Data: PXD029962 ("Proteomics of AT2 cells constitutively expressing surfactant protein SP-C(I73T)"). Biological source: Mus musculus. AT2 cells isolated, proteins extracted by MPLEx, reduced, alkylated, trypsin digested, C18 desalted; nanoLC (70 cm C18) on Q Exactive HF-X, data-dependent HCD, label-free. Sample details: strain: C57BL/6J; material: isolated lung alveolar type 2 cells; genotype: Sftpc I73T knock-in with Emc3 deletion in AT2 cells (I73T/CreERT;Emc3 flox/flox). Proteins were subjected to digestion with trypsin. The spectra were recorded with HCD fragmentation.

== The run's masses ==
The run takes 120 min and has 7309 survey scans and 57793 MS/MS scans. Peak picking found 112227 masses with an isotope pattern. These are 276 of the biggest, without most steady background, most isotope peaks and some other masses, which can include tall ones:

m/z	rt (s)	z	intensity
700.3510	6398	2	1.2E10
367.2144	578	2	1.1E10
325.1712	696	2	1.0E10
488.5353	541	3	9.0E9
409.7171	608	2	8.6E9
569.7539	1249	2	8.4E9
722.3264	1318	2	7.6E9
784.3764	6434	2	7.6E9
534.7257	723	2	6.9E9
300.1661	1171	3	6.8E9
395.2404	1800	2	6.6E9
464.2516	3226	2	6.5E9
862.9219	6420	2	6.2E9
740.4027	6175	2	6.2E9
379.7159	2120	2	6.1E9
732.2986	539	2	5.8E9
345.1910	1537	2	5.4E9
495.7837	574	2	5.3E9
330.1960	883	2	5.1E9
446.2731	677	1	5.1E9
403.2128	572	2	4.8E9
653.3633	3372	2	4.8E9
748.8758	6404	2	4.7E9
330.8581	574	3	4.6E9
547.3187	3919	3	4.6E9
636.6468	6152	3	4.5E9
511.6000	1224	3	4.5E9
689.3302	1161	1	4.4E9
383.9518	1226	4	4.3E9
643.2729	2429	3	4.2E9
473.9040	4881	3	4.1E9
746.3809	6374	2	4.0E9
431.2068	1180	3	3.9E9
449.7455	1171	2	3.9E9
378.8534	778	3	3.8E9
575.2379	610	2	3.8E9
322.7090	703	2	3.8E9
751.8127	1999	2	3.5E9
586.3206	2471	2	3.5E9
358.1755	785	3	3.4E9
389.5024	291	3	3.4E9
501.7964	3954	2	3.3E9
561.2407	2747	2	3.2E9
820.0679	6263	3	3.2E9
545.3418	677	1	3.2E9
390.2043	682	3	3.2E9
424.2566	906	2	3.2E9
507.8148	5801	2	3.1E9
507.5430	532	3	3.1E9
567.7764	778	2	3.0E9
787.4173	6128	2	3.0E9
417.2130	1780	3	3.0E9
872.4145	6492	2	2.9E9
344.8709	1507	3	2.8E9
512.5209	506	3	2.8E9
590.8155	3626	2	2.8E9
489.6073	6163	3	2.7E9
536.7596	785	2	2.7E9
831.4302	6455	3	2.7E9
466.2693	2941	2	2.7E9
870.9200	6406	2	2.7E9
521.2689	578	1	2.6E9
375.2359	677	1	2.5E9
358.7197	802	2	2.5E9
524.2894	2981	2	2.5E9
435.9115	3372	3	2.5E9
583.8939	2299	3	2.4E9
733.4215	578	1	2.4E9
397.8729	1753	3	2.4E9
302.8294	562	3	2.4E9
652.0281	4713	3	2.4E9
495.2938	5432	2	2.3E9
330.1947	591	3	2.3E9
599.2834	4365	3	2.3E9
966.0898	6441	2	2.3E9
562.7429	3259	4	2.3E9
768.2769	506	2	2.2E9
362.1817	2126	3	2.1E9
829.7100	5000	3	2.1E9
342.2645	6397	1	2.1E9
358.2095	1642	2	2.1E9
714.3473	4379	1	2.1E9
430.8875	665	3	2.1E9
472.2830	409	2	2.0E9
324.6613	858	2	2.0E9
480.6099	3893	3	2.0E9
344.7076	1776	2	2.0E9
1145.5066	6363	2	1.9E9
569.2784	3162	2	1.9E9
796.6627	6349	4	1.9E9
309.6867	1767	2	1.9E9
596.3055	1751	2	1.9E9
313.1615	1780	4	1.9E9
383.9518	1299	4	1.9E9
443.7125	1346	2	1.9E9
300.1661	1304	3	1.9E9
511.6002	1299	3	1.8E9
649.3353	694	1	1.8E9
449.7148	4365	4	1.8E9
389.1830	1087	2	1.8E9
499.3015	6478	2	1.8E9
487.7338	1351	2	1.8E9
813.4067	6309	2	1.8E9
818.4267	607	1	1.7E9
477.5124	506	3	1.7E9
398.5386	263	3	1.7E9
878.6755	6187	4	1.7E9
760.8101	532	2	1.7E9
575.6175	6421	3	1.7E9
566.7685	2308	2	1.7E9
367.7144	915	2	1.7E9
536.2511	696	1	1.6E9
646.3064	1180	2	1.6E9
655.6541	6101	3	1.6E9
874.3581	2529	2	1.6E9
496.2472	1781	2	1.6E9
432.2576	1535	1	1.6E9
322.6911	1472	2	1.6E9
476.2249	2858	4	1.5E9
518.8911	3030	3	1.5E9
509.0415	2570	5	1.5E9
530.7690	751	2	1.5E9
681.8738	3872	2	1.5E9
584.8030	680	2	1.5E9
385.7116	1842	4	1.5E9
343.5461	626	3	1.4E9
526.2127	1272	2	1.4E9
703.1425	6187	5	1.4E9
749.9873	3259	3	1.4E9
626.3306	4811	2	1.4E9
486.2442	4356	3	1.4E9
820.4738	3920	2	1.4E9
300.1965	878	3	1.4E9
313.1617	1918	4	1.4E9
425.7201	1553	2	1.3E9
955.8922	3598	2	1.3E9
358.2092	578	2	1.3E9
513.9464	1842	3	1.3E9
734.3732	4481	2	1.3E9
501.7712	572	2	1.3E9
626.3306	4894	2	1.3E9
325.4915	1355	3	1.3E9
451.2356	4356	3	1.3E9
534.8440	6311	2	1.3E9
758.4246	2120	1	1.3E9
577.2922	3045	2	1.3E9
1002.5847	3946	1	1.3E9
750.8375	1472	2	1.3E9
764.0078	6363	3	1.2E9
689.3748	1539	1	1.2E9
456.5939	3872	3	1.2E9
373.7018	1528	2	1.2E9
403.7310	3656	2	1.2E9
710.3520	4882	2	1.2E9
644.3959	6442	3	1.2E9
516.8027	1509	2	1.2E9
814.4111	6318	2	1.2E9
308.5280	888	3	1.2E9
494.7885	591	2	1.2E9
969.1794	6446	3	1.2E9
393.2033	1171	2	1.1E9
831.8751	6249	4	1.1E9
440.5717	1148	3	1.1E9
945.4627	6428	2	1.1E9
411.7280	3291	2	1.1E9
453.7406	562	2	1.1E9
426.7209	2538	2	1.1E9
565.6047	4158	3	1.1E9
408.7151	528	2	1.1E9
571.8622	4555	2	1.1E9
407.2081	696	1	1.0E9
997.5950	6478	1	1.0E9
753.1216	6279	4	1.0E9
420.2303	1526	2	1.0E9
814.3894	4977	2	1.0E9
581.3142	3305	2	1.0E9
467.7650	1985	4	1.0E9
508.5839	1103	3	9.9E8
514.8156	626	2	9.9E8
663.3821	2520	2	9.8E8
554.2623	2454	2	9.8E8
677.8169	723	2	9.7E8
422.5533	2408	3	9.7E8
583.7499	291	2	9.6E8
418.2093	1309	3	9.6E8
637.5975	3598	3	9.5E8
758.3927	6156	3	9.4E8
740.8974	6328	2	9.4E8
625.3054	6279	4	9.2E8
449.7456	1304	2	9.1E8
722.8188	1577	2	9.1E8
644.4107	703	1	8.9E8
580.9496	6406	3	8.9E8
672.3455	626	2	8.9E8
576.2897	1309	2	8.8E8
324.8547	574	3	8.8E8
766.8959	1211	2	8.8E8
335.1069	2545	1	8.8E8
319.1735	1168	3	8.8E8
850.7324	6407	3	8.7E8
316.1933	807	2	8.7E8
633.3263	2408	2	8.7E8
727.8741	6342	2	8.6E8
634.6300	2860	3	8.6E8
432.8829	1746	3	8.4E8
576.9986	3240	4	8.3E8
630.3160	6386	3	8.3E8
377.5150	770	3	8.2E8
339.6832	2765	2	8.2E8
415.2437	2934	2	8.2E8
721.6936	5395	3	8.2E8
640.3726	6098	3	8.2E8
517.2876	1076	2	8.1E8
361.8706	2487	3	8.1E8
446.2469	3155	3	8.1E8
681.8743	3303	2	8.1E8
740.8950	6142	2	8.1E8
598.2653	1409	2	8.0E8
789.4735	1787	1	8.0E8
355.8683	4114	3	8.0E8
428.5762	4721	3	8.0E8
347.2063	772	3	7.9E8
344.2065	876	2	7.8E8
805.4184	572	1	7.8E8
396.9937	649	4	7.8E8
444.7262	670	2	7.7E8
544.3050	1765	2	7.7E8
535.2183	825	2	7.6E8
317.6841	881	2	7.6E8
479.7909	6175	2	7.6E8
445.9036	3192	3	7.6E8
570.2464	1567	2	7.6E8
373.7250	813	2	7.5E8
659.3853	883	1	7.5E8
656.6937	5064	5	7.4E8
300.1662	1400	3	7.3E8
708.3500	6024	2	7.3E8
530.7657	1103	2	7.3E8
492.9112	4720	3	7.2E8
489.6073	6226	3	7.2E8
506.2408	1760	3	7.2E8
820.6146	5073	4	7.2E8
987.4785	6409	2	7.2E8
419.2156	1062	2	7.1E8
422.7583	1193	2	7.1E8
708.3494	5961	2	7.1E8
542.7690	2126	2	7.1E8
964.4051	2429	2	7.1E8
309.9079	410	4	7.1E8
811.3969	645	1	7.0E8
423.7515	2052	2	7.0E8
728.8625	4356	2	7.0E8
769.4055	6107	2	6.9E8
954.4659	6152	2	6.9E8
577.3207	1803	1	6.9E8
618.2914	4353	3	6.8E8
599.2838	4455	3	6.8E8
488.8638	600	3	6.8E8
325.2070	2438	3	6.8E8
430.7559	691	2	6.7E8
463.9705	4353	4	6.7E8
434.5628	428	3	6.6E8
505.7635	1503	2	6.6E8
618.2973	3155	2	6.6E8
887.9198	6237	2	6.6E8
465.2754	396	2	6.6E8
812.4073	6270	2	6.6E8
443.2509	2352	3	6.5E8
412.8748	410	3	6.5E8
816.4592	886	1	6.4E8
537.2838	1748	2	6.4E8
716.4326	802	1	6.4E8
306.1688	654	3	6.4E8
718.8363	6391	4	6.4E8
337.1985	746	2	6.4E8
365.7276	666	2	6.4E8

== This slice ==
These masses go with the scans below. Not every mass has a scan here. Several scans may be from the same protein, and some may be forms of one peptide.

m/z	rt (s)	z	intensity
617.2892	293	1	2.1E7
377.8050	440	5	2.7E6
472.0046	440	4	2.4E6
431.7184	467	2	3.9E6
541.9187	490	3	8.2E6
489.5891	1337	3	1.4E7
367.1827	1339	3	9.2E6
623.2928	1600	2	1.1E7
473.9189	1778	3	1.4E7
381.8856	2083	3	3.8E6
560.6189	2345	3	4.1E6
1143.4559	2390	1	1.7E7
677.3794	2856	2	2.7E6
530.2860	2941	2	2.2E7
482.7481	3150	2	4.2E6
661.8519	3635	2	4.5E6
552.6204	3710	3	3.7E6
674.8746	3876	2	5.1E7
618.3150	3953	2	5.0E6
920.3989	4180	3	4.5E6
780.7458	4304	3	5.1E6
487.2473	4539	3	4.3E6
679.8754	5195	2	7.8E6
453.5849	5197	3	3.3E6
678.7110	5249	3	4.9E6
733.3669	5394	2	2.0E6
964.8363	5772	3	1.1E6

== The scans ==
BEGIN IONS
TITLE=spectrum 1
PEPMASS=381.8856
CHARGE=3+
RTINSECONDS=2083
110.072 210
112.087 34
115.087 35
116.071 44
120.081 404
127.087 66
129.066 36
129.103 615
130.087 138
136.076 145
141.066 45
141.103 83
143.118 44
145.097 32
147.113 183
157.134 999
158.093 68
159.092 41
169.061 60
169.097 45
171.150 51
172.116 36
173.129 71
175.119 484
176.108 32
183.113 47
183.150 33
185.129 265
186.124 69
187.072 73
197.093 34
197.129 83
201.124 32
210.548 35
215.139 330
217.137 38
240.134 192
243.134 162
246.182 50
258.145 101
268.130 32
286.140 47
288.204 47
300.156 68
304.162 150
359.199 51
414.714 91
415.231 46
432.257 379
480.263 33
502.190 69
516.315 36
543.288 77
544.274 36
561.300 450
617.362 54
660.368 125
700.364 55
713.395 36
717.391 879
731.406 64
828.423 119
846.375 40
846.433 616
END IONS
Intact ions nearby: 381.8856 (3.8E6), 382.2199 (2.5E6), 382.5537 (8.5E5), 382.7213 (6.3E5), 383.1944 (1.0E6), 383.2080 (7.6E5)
Fragment ions: y1 175.119; y2 304.162; y3 432.257; y4 561.300; y5 660.368; y6 717.391; y6^2+ 359.199; y7 846.433; y8^2+ 480.263; b2 185.129; y1-NH3 158.093; y3-NH3 415.231; y4-H2O 543.288; y4-NH3 544.274; y6-NH3 700.364; y7-H2O 828.423; y7-H2O^2+ 414.714; a2 157.134; EG-H2O internal 169.061; EG internal 187.072; LE-CO internal 215.139; EK-H2O internal 240.134; LE internal 243.134; EK internal 258.145; EGV-H2O internal 268.130; EGV internal 286.140; LEG internal 300.156; R-NH3 immonium 112.087
Best candidate: LALEGVEKER
Estimated probability: 0.99
From: Microtubule-associated protein RP/EB family member 2 (Mapre2, Q8R001)

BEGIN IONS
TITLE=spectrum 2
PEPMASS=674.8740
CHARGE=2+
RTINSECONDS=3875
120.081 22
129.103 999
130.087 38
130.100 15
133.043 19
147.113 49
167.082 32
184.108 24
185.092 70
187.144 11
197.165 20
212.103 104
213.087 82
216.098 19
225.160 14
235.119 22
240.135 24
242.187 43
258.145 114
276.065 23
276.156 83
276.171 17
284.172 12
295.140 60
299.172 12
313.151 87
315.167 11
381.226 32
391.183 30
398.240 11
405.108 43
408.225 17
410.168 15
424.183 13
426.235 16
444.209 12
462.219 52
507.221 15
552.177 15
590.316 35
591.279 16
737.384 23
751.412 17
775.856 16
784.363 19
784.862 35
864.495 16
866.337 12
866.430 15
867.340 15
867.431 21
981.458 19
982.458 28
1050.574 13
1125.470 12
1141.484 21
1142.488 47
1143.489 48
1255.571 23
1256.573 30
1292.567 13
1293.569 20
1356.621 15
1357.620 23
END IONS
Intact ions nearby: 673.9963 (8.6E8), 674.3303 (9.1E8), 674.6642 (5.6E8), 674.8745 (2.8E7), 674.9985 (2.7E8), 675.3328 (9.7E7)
Fragment ions: y1 147.113; y2 284.172; y3 381.226; y6 751.412; y7 864.495; y8 1050.574; b3 299.172; y1-H2O 129.103; y1-NH3 130.087
Best candidate: VAQWLIQEPHK
Estimated probability: 0.90
From: Adenosine kinase (Adk, P55264)

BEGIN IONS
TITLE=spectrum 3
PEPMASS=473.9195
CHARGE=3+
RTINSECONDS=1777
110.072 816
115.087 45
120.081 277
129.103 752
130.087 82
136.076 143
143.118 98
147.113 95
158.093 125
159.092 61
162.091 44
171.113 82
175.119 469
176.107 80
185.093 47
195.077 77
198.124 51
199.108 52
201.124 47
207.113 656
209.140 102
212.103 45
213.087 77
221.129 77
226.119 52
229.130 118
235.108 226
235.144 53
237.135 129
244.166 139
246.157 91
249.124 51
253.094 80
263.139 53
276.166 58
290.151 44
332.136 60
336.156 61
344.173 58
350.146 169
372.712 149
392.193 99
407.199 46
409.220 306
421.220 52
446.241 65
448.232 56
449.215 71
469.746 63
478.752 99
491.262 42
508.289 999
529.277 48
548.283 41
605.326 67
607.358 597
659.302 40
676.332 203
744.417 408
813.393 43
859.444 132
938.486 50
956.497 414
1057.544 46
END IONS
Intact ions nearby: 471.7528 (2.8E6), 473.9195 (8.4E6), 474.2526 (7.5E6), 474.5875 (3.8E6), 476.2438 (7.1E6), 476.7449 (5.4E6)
Fragment ions: y1 175.119; y2 246.157; y3 409.220; y4 508.289; y5 607.358; y6 744.417; y6^2+ 372.712; y7 859.444; y8 956.497; y8^2+ 478.752; y9 1057.544; y9^2+ 529.277; b6 676.332; b7 813.393; b7^2+ 407.199; y1-NH3 158.093; y2-NH3 229.130; y3-NH3 392.193; y4-NH3 491.262; y7-H2O^2+ 421.220; y8-H2O 938.486; y8-H2O^2+ 469.746; b2-H2O 198.124; b2-NH3 199.108; b4-H2O 446.241; b6-NH3 659.302; PD-CO internal 185.093; SF-CO internal 207.113; HV-CO internal 209.140; PD internal 213.087; FT-CO internal 221.129; SF internal 235.108; VY-CO internal 235.144; HV internal 237.135; FT internal 249.124; DH internal 253.094; VY internal 263.139; SFT internal 336.156; PDH internal 350.146; PDHV internal 449.215; PDHVV internal 548.283; H immonium 110.072; F immonium 120.081; Y immonium 136.076
Best candidate: KSFTPDHVVYAR
Estimated probability: 0.99
From: Caveolae-associated protein 1 (Cavin1, O54724)

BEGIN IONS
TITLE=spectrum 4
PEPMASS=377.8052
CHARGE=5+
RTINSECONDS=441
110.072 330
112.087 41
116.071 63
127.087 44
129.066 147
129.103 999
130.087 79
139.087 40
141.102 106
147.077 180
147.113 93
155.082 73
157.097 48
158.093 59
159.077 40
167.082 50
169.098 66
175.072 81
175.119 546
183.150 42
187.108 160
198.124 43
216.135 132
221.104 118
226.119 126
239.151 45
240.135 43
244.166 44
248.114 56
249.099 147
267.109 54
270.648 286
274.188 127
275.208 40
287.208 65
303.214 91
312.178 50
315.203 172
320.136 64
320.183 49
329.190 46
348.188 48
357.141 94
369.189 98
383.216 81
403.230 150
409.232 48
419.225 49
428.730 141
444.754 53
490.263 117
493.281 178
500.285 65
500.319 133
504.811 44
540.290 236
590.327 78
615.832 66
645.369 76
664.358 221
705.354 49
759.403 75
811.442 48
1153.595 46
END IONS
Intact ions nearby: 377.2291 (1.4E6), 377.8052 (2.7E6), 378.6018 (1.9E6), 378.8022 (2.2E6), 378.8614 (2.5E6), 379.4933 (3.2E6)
Fragment ions: y1 175.119; y2 303.214; y6 645.369; y8^2+ 444.754; y9^2+ 493.281; y9^3+ 329.190; y12^2+ 615.832; y13^2+ 664.358; b2 175.072; y1-NH3 158.093; a2 147.077; R-NH3 immonium 112.087
Best candidate: SSPASKPGSTPSRPSSAKR
Estimated probability: 0.90
From: Microtubule-associated protein RP/EB family member 2 (Mapre2, Q8R001)

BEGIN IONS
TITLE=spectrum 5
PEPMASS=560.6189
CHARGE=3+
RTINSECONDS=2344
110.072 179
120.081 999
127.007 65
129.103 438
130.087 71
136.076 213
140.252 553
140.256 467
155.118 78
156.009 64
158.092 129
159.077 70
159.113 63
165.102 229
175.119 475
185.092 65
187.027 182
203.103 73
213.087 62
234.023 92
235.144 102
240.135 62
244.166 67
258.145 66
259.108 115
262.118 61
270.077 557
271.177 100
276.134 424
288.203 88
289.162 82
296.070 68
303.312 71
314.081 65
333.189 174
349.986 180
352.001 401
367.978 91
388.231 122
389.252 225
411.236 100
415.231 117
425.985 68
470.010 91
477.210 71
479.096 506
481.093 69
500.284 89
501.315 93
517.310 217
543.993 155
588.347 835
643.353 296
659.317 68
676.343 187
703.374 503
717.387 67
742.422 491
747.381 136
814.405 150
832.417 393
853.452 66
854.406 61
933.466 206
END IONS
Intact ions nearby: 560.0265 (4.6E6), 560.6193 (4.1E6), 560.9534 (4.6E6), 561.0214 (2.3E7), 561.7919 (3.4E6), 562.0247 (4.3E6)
Fragment ions: no ion series assigned
Best candidate: no confident match

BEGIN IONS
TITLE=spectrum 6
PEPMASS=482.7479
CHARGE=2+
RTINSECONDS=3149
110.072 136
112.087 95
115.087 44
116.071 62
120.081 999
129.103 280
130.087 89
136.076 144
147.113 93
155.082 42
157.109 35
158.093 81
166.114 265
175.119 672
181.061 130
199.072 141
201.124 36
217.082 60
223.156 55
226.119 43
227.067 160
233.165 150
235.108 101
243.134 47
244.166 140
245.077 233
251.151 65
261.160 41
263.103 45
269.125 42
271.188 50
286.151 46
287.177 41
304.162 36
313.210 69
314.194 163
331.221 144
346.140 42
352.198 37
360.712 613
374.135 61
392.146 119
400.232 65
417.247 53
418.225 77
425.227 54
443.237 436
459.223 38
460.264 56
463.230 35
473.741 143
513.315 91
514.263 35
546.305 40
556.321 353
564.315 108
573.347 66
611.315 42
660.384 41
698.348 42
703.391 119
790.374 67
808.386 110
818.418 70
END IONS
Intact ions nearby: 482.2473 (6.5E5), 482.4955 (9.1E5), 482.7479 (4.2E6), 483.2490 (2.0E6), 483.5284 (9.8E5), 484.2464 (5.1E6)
Fragment ions: y1 175.119; y2 304.162; y3 460.264; y4 573.347; y4^2+ 287.177; y5^2+ 360.712; y6^2+ 418.225; b2 245.077; b3 392.146; b6 790.374; y1-H2O 157.109; y1-NH3 158.093; y2-H2O 286.151; y3-NH3 443.237; y4-NH3 556.321; y5-NH3 703.391; y5-NH3^2+ 352.198; y6-NH3 818.418; b2-H2O 227.067; b3-H2O 374.135; a2 217.082; p-H2O^2+ 473.741; FL-CO internal 233.165; DF-CO internal 235.108; FL internal 261.160; DF internal 263.103; FLRE internal 546.305; R-NH3 immonium 112.087; F immonium 120.081
Best candidate: EDFLRER
Estimated probability: 0.99
From: TBC1 domain family member 2B (Tbc1d2b, Q3U0J8)

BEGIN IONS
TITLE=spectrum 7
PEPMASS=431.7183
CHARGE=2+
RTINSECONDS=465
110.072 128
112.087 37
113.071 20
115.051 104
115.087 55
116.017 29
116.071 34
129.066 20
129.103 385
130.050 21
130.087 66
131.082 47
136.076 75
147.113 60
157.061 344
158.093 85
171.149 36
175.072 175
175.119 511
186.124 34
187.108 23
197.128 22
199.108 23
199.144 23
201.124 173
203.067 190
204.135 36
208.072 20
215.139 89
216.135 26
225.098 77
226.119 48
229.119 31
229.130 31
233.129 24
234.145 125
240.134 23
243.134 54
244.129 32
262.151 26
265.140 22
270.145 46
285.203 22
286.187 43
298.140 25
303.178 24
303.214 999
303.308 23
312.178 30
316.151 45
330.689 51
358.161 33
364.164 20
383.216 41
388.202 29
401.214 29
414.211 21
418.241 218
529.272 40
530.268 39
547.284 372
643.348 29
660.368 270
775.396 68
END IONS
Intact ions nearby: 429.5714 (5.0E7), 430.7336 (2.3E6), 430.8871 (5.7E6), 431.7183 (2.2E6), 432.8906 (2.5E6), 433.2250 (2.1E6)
Fragment ions: y1 175.119; y2 303.214; y3 418.241; y4 547.284; y5 660.368; y5^2+ 330.689; y6 775.396; y6^2+ 388.202; b2 203.067; b3 316.151; y1-NH3 158.093; y2-H2O 285.203; y2-NH3 286.187; y3-NH3 401.214; y4-H2O 529.272; y4-H2O^2+ 265.140; y5-NH3 643.348; b3-H2O 298.140; a2 175.072; DL-CO internal 201.124; LE-CO internal 215.139; DK-CO internal 216.135; DL internal 229.119; LE internal 243.134; DK internal 244.129; DLE internal 358.161; R-NH3 immonium 112.087
Best candidate: SDLEDKR
Estimated probability: 0.99
From: Ras-related protein Ral-A (Rala, P63321) (or a close relative)

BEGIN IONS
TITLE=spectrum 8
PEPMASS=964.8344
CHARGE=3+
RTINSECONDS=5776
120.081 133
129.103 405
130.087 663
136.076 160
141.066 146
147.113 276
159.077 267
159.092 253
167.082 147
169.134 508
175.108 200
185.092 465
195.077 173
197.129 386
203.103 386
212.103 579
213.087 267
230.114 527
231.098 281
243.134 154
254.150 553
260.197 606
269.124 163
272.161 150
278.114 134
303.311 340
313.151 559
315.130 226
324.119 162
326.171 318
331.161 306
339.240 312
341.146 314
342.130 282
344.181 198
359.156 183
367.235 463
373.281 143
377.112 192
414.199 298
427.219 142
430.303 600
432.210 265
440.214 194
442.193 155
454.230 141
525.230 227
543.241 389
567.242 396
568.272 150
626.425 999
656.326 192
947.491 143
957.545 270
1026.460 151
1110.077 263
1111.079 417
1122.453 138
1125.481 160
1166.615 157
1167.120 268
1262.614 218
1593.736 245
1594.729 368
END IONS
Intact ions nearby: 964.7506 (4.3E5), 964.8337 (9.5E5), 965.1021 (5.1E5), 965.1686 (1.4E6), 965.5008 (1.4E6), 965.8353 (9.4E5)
Fragment ions: y1 147.113; y2 260.197; y3 373.281; y4 430.303; y6 626.425; y9 957.545; y18^2+ 947.491; y21^2+ 1110.077; y22^2+ 1166.615; b2 203.103; b3 331.161; b4 432.210; y1-H2O 129.103; y1-NH3 130.087; b2-H2O 185.092; b3-H2O 313.151; b4-H2O 414.199; b5-H2O 543.241; b6-H2O 656.326; a2 175.108; TAG-H2O internal 212.103; TAG internal 230.114; PVG internal 254.150; PVE internal 326.171; QTE-H2O internal 341.146; TEL internal 344.181; QTE internal 359.156; PVGI internal 367.235; PVEN internal 440.214; PTAGD internal 442.193; PVENQ internal 568.272; y22^2+ M+1 1167.120
Best candidate: TTQTELPVENQPRPTAGDEMAPVGILK
Estimated probability: 0.90
From: KN motif and ankyrin repeat domain-containing protein 3 (Kank3, Q9Z1P7)

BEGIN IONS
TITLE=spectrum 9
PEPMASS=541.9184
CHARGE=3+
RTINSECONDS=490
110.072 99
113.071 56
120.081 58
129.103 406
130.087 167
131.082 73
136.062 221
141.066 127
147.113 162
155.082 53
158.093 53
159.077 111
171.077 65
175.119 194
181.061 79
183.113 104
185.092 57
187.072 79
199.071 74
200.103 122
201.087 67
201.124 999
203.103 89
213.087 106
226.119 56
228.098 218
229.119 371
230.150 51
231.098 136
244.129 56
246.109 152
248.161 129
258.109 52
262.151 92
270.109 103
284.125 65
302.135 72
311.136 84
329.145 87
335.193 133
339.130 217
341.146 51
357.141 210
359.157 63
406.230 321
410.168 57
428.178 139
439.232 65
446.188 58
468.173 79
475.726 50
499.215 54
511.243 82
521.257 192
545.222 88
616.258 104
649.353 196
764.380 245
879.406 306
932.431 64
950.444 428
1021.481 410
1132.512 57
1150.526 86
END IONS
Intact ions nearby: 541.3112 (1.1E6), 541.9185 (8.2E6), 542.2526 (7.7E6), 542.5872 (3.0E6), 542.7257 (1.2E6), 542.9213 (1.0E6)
Fragment ions: y1 147.113; y2 248.161; y3 335.193; y4 406.230; y5 521.257; y6 649.353; y7 764.380; y8 879.406; y9 950.444; y9^2+ 475.726; y10 1021.481; y10^2+ 511.243; y11 1150.526; b2 229.119; y1-H2O 129.103; y1-NH3 130.087; y2-H2O 230.150; y9-H2O 932.431; y11-H2O 1132.512; a2 201.124; GT-CO internal 131.082; GT-H2O internal 141.066; GT internal 159.077; AD internal 187.072; EA internal 201.087; TE-CO internal 203.103; TE-H2O internal 213.087; SGT-H2O internal 228.098; TE internal 231.098; DK internal 244.129; SGT internal 246.109; AAD internal 258.109; TEA-H2O internal 284.125; TEA internal 302.135; DDK internal 359.157
Best candidate: VESGTEAADDKDASTK
Estimated probability: 0.99
From: Predicted gene, 19935 (Gm19935, A0A1B0GSF9)

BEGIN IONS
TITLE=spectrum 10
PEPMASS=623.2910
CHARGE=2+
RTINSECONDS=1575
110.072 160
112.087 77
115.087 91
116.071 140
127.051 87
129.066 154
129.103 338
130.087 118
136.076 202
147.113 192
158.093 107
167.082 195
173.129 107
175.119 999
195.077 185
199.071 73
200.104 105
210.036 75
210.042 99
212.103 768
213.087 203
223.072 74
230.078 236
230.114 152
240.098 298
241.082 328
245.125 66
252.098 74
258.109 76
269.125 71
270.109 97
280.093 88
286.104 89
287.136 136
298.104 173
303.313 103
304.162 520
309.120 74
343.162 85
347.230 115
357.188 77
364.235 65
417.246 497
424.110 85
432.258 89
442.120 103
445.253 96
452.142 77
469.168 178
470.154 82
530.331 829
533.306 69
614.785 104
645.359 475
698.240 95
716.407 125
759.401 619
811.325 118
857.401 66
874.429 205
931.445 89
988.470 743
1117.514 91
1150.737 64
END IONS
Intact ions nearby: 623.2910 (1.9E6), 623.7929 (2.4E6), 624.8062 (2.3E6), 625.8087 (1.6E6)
Fragment ions: y1 175.119; y2 304.162; y3 417.246; y4 530.331; y5 645.359; y6 759.401; y7 874.429; y8 931.445; y9 988.470; y10 1117.514; b2 258.109; y1-NH3 158.093; y7-NH3 857.401; b2-H2O 240.098; b2-NH3 241.082; b3-NH3 298.104; b5-H2O 469.168; b5-NH3 470.154; b7-H2O 698.240; b8-H2O 811.325; a2 230.114; a3 287.136; DN internal 230.078; NDL internal 343.162; R-NH3 immonium 112.087
Best candidate: QEGGDNDLIER
Estimated probability: 0.99
From: Adenylosuccinate lyase (Adsl, P54822)

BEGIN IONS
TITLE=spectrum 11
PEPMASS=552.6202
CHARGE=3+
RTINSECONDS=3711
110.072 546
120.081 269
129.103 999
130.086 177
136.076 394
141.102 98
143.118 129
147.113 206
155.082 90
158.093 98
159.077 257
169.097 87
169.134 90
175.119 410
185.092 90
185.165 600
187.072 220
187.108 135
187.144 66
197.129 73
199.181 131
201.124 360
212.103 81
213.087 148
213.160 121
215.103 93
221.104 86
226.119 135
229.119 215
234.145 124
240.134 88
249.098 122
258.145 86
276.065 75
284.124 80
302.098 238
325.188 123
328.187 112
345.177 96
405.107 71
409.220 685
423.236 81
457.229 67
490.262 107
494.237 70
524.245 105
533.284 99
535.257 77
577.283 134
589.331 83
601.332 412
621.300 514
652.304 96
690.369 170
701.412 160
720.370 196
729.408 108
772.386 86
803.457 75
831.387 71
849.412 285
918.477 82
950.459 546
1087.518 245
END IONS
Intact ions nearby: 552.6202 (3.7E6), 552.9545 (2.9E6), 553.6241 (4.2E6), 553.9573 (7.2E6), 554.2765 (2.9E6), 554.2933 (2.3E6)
Fragment ions: y1 175.119; y3 409.220; y4 524.245; y5 621.300; y6 720.370; y7 849.412; y8 950.459; y9 1087.518; b2 213.160; b3 328.187; y1-NH3 158.093; y9-H2O^2+ 535.257; b8-H2O 918.477; a2 185.165; DA-CO internal 159.077; VP-CO internal 169.134; PD-CO internal 185.092; DA internal 187.072; VD-CO internal 187.108; VP internal 197.129; DL-CO internal 201.124; PD internal 213.087; VD internal 215.103; DL internal 229.119; PDA internal 284.124; DLQH internal 494.237; H immonium 110.072; Y immonium 136.076
Best candidate: IVDLQHTEVPDAYR
Estimated probability: 0.99
From: Protein NATD1 (Natd1, Q9DBW3)

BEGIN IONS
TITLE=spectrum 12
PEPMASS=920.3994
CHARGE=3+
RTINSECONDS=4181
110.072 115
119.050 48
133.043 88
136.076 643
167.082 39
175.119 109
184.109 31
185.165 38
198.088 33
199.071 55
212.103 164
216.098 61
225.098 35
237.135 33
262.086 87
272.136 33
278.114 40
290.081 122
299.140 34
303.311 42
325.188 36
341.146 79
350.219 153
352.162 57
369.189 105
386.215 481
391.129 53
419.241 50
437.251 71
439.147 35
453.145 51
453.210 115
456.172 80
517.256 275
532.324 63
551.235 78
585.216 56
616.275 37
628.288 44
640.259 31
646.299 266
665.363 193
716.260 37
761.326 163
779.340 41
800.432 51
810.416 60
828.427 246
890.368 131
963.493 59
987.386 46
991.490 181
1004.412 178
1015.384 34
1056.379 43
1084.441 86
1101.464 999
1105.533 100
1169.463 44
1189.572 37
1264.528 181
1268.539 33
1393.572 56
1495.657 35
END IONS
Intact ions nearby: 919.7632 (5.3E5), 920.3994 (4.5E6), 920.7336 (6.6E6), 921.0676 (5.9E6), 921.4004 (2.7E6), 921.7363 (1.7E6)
Fragment ions: y1 175.119; y3 386.215; y4 517.256; y5 646.299; y6 761.326; y7 890.368; y8 1004.412; y9 1101.464; y9^2+ 551.235; y10 1264.528; y11 1393.572; b3 350.219; b4 437.251; b6 665.363; b7 828.427; b8 991.490; b9 1105.533; b12 1495.657; y2-NH3 272.136; y3-NH3 369.189; y5-H2O 628.288; y8-NH3 987.386; y9-NH3 1084.441; b4-H2O 419.241; b5-H2O 532.324; b7-H2O 810.416; a2 185.165; a7 800.432; a8 963.493; PN-CO internal 184.109; NT-H2O internal 198.088; PN internal 212.103; NT internal 216.098; HS internal 225.098; VH internal 237.135; TC(cam) internal 262.086; YN internal 278.114; C(cam)E internal 290.081; PNE internal 341.146; TC(cam)E internal 391.129; C(cam)EY internal 453.145; HSLD internal 453.210; PNED internal 456.172; PNEDE internal 585.216; PNEDEM internal 716.260; H immonium 110.072; C(cam) immonium 133.043; Y immonium 136.076
Best candidate: IVHSLDYYNTC(cam)EYPNEDEMPNR
Estimated probability: 0.99
From: Serrate RNA effector molecule homolog (Srrt, Q99MR6)

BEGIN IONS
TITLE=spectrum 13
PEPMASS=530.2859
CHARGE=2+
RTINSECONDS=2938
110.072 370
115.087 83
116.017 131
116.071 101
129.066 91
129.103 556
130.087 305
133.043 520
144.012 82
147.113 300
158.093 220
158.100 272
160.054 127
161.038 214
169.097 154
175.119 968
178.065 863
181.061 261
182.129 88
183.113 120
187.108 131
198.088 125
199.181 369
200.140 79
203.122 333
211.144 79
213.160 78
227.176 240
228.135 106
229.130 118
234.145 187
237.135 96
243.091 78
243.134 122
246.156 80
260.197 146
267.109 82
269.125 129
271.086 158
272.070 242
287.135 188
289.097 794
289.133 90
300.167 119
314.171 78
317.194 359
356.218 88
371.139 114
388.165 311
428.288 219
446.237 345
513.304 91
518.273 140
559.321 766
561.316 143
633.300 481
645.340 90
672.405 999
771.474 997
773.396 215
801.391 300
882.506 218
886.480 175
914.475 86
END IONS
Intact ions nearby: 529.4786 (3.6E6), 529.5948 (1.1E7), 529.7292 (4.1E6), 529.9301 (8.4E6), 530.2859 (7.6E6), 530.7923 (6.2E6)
Fragment ions: y1 175.119; y2 246.156; y3 317.194; y4 446.237; y5 559.321; y6 672.405; y7 771.474; b2 289.097; b3 388.165; y1-NH3 158.093; y2-NH3 229.130; y3-NH3 300.167; y8-NH3 882.506; b2-H2O 271.086; b2-NH3 272.070; b3-NH3 371.139; a1 133.043; LL-CO internal 199.181; QV-CO internal 200.140; VL internal 213.160; LL internal 227.176; QV internal 228.135; LE internal 243.134; LEA internal 314.171; LLE internal 356.218
Best candidate: C(cam)QVLLEAAR
Estimated probability: 0.99
From: 4-trimethylaminobutyraldehyde dehydrogenase (Aldh9a1, Q9JLJ2)

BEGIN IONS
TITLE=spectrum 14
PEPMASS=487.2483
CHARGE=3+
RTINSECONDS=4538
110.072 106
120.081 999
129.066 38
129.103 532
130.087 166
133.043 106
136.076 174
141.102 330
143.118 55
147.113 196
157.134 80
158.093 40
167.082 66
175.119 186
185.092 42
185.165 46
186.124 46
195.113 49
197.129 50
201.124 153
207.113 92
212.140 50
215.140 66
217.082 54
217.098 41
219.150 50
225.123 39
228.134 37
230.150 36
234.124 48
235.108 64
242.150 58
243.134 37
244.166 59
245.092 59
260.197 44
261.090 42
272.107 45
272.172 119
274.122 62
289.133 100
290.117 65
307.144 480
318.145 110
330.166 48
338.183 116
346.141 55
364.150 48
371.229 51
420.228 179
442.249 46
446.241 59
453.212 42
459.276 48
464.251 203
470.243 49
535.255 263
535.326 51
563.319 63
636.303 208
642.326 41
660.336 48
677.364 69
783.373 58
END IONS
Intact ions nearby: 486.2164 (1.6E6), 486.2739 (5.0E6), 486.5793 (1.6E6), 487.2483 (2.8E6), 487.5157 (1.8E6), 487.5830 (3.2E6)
Fragment ions: y1 147.113; y2 307.144; y3 420.228; y4 535.255; y5 636.303; y6 783.373; b2 230.150; b4 464.251; b5 563.319; b6 677.364; y1-H2O 129.103; y1-NH3 130.087; y2-H2O 289.133; y2-NH3 290.117; b2-H2O 212.140; b4-H2O 446.241; b6-NH3 660.336; a5 535.326; SF-CO internal 207.113; TD internal 217.082; SF-H2O internal 217.098; SF internal 235.108; IC(cam) internal 274.122; TDI internal 330.166; FTD-H2O internal 346.141; FTD internal 364.150; F immonium 120.081; C(cam) immonium 133.043
Best candidate: KTSFVNFTDIC(cam)K
Estimated probability: 0.99
From: Eukaryotic translation initiation factor 2 subunit 2 (Eif2s2, Q99L45)

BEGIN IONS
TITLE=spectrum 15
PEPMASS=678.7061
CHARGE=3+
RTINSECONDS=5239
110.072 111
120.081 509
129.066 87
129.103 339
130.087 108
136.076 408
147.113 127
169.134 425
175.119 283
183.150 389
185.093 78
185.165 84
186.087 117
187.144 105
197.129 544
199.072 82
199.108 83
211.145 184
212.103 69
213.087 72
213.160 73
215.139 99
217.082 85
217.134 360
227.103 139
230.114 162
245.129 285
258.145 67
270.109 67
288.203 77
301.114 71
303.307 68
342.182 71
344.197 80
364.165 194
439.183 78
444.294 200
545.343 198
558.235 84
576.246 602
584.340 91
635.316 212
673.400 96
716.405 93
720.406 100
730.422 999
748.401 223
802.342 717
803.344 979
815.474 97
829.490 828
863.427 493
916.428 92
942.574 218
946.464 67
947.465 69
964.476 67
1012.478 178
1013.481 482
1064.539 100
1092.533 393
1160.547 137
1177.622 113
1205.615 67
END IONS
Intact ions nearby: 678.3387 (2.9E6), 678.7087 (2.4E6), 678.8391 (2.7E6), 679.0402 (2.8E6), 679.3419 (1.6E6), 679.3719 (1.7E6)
Fragment ions: y1 175.119; y2 288.203; y4 444.294; y5 545.343; y6 673.400; y7 730.422; y8 829.490; y9 942.574; b5 635.316; b6 748.401; b7 863.427; b8 964.476; b9 1092.533; b10 1205.615; b2-NH3^2+ 120.081; b8-H2O 946.464; a6 720.406; a9 1064.539; a10 1177.622; TGV internal 258.145; Y immonium 136.076; b8-H2O M+1 947.465
Best candidate: VRDTYLDTQIVGQTGVIR
Estimated probability: 0.99
From: Transcription elongation factor SPT5 (Supt5h, O55201)
Probably co-isolated: VPFPIPEPDGC(cam)K/2 at m/z 678.33, with y1 147.113; b2 197.129; b3 344.197; y3 364.165; y5 576.246; y7 802.342; y9 1012.478

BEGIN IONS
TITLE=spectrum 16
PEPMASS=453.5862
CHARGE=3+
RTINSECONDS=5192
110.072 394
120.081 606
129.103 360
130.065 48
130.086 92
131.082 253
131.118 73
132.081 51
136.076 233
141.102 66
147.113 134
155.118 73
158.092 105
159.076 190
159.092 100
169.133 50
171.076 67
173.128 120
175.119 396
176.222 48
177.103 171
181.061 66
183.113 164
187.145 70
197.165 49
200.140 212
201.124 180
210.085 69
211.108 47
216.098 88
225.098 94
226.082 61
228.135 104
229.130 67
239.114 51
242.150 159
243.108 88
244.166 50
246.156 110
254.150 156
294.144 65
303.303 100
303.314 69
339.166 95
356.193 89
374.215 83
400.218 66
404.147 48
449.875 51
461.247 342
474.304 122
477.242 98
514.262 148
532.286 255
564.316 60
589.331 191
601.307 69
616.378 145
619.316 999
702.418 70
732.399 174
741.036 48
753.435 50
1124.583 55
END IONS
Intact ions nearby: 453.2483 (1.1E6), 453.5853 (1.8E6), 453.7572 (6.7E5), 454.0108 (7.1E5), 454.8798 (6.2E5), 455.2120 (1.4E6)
Fragment ions: y1 175.119; y2 246.156; y3 374.215; y4 461.247; y5 532.286; y6 619.316; y7 732.399; b2 159.076; b4 400.218; b5 514.262; y1-NH3 158.092; y2-NH3 229.130; y6-H2O 601.307; b3-H2O 254.150; a2 131.082; a3 244.166; LQN internal 356.193
Best candidate: ASLQNLLSASQAR
Estimated probability: 0.99
From: Fumarylacetoacetase (Fah, P35505)

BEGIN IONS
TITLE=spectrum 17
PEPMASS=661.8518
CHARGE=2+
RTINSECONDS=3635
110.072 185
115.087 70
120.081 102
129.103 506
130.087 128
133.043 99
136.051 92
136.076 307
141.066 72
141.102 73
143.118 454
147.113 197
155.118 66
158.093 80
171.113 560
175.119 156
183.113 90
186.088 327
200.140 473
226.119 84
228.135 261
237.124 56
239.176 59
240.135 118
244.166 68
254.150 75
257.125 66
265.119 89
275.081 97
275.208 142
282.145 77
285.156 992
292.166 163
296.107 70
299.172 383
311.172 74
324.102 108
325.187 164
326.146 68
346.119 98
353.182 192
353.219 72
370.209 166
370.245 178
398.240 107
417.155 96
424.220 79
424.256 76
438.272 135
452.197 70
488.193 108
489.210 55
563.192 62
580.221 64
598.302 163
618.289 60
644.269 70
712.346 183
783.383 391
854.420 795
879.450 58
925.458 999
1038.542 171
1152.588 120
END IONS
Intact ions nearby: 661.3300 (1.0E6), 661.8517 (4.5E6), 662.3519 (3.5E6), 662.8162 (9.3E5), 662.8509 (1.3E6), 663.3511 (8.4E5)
Fragment ions: y1 147.113; y2 275.208; y3 438.272; y4 598.302; y5 712.346; y6 783.383; y7 854.420; y8 925.458; y9 1038.542; y10 1152.588; b2 171.113; b3 285.156; b4 398.240; y1-H2O 129.103; y1-NH3 130.087; a2 143.118; a4 370.245; AN-CO internal 158.093; AN internal 186.088; NL-CO internal 200.140; NL internal 228.135; AAN internal 257.125; NC(cam) internal 275.081; YK internal 292.166; C(cam)Y-CO internal 296.107; ANL internal 299.172; C(cam)Y internal 324.102; ANC(cam) internal 346.119; ANLA internal 370.209; AANC(cam) internal 417.155; C(cam)YK internal 452.197; C(cam) immonium 133.043; Y immonium 136.076
Best candidate: VANLAAANC(cam)YKK
Estimated probability: 0.99
From: Adenosine kinase (Adk, P55264)

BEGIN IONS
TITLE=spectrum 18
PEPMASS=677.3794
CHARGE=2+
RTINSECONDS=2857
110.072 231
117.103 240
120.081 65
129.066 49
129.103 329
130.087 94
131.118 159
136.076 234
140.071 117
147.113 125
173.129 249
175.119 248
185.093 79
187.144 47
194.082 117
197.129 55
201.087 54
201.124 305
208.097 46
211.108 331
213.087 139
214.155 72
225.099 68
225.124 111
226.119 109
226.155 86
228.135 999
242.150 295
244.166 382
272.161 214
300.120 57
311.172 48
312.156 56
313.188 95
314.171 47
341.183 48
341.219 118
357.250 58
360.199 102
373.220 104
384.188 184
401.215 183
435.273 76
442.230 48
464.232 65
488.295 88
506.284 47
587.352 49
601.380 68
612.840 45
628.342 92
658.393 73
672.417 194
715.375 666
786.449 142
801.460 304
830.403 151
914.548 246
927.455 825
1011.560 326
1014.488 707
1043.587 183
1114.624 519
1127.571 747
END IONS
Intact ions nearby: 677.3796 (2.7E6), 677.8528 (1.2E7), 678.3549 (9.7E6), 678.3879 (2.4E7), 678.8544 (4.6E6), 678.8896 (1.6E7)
Fragment ions: y1 175.119; y3 373.220; y5 587.352; y6 658.393; y7 786.449; y9 1011.560; y9^2+ 506.284; b2 201.124; b3 272.161; a2 173.129; a3 244.166
Best candidate: SLAAPQQATLPTR
Estimated probability: 0.99
From: Myosin light chain kinase, smooth muscle (Mylk, Q6PDN3)

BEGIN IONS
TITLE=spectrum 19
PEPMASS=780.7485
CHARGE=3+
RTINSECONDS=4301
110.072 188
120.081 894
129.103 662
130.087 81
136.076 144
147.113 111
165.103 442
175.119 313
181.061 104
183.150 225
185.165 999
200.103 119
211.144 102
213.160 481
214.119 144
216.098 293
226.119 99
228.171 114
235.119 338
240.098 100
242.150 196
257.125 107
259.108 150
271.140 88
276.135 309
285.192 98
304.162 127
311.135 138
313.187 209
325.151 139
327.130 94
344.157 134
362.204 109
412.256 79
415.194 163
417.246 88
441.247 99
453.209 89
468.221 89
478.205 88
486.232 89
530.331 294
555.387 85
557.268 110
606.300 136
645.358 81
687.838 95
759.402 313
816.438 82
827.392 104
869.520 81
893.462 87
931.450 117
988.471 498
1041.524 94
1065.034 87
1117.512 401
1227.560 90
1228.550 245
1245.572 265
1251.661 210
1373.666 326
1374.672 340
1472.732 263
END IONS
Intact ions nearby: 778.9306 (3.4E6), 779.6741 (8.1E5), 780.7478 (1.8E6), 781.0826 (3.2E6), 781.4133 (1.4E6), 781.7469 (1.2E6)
Against scan 10, the neutral mass is about 1094.66 Da heavier. Recurring here: that scan's y2, y3, y4, y5, y6, y8, y9 and y10.
Fragment ions: y1 175.119; y2 304.162; y3 417.246; y4 530.331; y5 645.358; y6 759.402; y8 931.450; y9 988.471; y10 1117.512; y11 1245.572; y12 1373.666; y13 1472.732; b2 213.160; y11-H2O 1227.560; y11-NH3 1228.550; a2 185.165; AAA internal 214.119; AAV internal 242.150; QAA internal 271.140; AAAV internal 313.187; SQQ internal 344.157; SQQA internal 415.194; y12 M+1 1374.672
Best candidate: VLSQQAAAVVKQEGGDNDLIER
Estimated probability: 0.99
From: Adenylosuccinate lyase (Adsl, P54822)

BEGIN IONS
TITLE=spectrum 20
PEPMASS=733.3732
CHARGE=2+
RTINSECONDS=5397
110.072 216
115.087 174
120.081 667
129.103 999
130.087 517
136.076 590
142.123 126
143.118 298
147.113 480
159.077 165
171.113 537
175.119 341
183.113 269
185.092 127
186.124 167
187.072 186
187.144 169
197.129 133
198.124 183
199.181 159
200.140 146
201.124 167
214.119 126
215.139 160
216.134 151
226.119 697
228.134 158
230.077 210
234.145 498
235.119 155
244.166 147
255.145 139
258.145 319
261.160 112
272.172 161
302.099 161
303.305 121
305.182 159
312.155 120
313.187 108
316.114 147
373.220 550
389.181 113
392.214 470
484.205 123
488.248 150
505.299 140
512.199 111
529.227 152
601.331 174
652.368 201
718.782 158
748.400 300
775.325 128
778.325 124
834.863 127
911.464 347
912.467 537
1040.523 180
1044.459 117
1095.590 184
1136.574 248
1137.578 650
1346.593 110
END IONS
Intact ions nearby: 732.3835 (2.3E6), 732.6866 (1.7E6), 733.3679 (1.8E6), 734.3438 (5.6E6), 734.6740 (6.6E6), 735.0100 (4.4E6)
Fragment ions: y1 175.119; y2 272.172; y3 373.220; y4 488.248; y5 601.331; y6 748.400; y7 911.464; y9 1136.574; b2 215.139; y2-NH3 255.145; b2-H2O 197.129; b3-H2O 312.155; a2 187.144; PQY internal 389.181; F immonium 120.081; Y immonium 136.076
Best candidate: ITDPQYFLDTPR
Estimated probability: 0.99
From: Putative hydroxypyruvate isomerase (Hyi, Q8R1F5)

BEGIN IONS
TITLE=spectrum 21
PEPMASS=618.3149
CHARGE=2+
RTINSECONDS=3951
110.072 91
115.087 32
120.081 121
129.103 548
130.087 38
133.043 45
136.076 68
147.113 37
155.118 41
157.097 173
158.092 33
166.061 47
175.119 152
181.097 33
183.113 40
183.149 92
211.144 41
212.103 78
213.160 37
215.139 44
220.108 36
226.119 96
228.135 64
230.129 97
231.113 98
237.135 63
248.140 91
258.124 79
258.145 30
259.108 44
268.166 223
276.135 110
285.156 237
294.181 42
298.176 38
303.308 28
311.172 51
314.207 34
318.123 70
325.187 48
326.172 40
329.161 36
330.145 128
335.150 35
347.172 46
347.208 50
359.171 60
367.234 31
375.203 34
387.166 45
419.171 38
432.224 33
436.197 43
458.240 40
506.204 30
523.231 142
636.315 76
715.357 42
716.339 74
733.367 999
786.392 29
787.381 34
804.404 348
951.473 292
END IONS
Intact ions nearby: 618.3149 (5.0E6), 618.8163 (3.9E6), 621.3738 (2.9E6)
Fragment ions: y1 175.119; y2 335.150; y3 436.197; y4 523.231; y5 636.315; y6 733.367; y7 804.404; y8 951.473; b2 157.097; b3 285.156; b4 432.224; y1-NH3 158.092; y2-NH3 318.123; y3-NH3 419.171; y4-NH3 506.204; y6-H2O 715.357; y6-NH3 716.339; y7-H2O 786.392; y7-NH3 787.381; a2 129.103; PL-CO internal 183.149; PL internal 211.144; VQ internal 228.135; QF-CO internal 248.140; QF internal 276.135; PLS internal 298.176; QFA internal 347.172; VQF internal 375.203; F immonium 120.081; C(cam) immonium 133.043
Best candidate: GVQFAPLSTC(cam)R
Estimated probability: 0.99
From: Alkyldihydroxyacetonephosphate synthase, peroxisomal (Agps, Q8C0I1)

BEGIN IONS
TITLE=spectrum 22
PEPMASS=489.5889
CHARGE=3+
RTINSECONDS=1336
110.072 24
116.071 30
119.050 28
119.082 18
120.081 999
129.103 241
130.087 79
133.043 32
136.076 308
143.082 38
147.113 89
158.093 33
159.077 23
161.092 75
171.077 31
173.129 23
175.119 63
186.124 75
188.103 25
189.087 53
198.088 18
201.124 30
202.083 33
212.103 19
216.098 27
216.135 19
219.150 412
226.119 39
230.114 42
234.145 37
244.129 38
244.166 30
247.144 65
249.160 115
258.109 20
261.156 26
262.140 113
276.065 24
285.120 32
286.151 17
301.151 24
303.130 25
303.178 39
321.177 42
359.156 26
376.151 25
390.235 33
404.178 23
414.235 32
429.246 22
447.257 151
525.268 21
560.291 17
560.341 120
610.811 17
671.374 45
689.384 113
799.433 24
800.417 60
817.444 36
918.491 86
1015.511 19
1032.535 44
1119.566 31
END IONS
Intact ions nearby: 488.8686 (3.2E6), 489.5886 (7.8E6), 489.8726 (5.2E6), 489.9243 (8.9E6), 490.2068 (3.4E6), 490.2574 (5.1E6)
Fragment ions: y1 147.113; y2 262.140; y3 390.235; y4 447.257; y5 560.341; y6 689.384; y7 817.444; y8 918.491; y9 1032.535; y10 1119.566; y10^2+ 560.291; y11^2+ 610.811; b2 247.144; y1-H2O 129.103; y1-NH3 130.087; y2-H2O 244.129; y4-H2O 429.246; y6-H2O 671.374; y7-H2O 799.433; y7-NH3 800.417; y9-NH3 1015.511; a2 219.150; TS-CO internal 161.092; TS-H2O internal 171.077; VT-CO internal 173.129; GK internal 186.124; NT-CO internal 188.103; TS internal 189.087; NT-H2O internal 198.088; VT internal 201.124; SN internal 202.083; TQ-H2O internal 212.103; NT internal 216.098; TQ internal 230.114; QE internal 258.109; TSN-H2O internal 285.120; GKD internal 301.151; TSN internal 303.130; TQE internal 359.156; TSNT internal 404.178; LGKD internal 414.235; F immonium 120.081
Best candidate: FVTSNTQELGKDK
Estimated probability: 0.99
From: Serrate RNA effector molecule homolog (Srrt, Q99MR6)

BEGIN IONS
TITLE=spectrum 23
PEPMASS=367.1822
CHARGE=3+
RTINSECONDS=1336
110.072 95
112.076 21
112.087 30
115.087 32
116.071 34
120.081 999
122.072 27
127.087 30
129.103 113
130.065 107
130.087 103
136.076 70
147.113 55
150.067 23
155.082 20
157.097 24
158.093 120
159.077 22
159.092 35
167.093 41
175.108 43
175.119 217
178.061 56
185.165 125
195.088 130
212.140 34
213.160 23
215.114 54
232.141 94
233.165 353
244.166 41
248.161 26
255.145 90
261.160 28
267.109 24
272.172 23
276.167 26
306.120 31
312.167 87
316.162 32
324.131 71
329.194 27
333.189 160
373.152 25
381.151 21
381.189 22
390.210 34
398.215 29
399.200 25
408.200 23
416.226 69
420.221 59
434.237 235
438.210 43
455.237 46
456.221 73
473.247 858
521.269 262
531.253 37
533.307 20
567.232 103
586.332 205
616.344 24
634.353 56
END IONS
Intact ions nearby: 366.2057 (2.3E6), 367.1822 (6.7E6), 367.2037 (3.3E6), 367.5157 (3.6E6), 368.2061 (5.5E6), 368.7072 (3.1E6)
Fragment ions: y1 175.119; y2 232.141; y3 333.189; y4 434.237; y5 533.307; b2 195.088; b3 324.131; b5 567.232; y1-NH3 158.093; y2-NH3 215.114; y3-NH3 316.162; y4-H2O 416.226; b3-H2O 306.120; a2 167.093; EWG internal 373.152; H immonium 110.072; R-NH3 immonium 112.087; W immonium 159.092
Best candidate: GHEWGVTTGR
Estimated probability: 0.99
From: Adenylosuccinate synthetase isozyme 1 (Adss1, P28650)

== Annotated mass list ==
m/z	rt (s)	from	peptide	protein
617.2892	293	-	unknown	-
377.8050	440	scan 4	SSPASKPGSTPSRPSSAKR	Mapre2
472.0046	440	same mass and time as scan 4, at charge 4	SSPASKPGSTPSRPSSAKR	Mapre2
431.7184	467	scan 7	SDLEDKR	Rala (or a close relative)
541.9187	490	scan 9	VESGTEAADDKDASTK	Predicted gene, 19935 (A0A1B0GSF9)
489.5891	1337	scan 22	FVTSNTQELGKDK	Srrt
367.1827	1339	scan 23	GHEWGVTTGR	Adss1
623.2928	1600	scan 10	QEGGDNDLIER	Adsl
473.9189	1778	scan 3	KSFTPDHVVYAR	Cavin1
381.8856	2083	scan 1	LALEGVEKER	Mapre2
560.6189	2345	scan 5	unknown	-
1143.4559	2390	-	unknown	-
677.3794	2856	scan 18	SLAAPQQATLPTR	Mylk
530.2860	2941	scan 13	C(cam)QVLLEAAR	Aldh9a1
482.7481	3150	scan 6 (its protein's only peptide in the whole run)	EDFLRER	Tbc1d2b (rests on one peptide)
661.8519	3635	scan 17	VANLAAANC(cam)YKK	Adk
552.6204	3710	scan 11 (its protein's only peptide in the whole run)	IVDLQHTEVPDAYR	Natd1 (rests on one peptide)
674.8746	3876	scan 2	VAQWLIQEPHK	Adk
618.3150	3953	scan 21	GVQFAPLSTC(cam)R	Agps
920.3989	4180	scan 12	IVHSLDYYNTC(cam)EYPNEDEMPNR	Srrt
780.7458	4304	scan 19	VLSQQAAAVVKQEGGDNDLIER	Adsl
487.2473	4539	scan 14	KTSFVNFTDIC(cam)K	Eif2s2
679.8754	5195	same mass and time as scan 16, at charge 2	ASLQNLLSASQAR	Fah
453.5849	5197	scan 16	ASLQNLLSASQAR	Fah
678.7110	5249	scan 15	VRDTYLDTQIVGQTGVIR	Supt5h
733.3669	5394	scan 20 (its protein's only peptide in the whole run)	ITDPQYFLDTPR	Hyi (rests on one peptide)
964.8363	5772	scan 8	TTQTELPVENQPRPTAGDEMAPVGILK	Kank3

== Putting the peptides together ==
- Scans 1 and 4: 2 peptides of Microtubule-associated protein RP/EB family member 2 (Mapre2, Q8R001). These scans cover residues 207-225 and 255-264 of its 326 residues.
- Scans 2 and 17: 2 peptides of Adenosine kinase (Adk, P55264). These scans cover residues 88-98 and 151-162 of its 361 residues.
- Scans 10 and 19: 2 peptides of Adenylosuccinate lyase (Adsl, P54822). These scans cover residues 405-426 of its 484 residues.
- Scans 12 and 22: 2 peptides of Serrate RNA effector molecule homolog (Srrt, Q99MR6). These scans cover residues 617-638 and 699-711 of its 875 residues.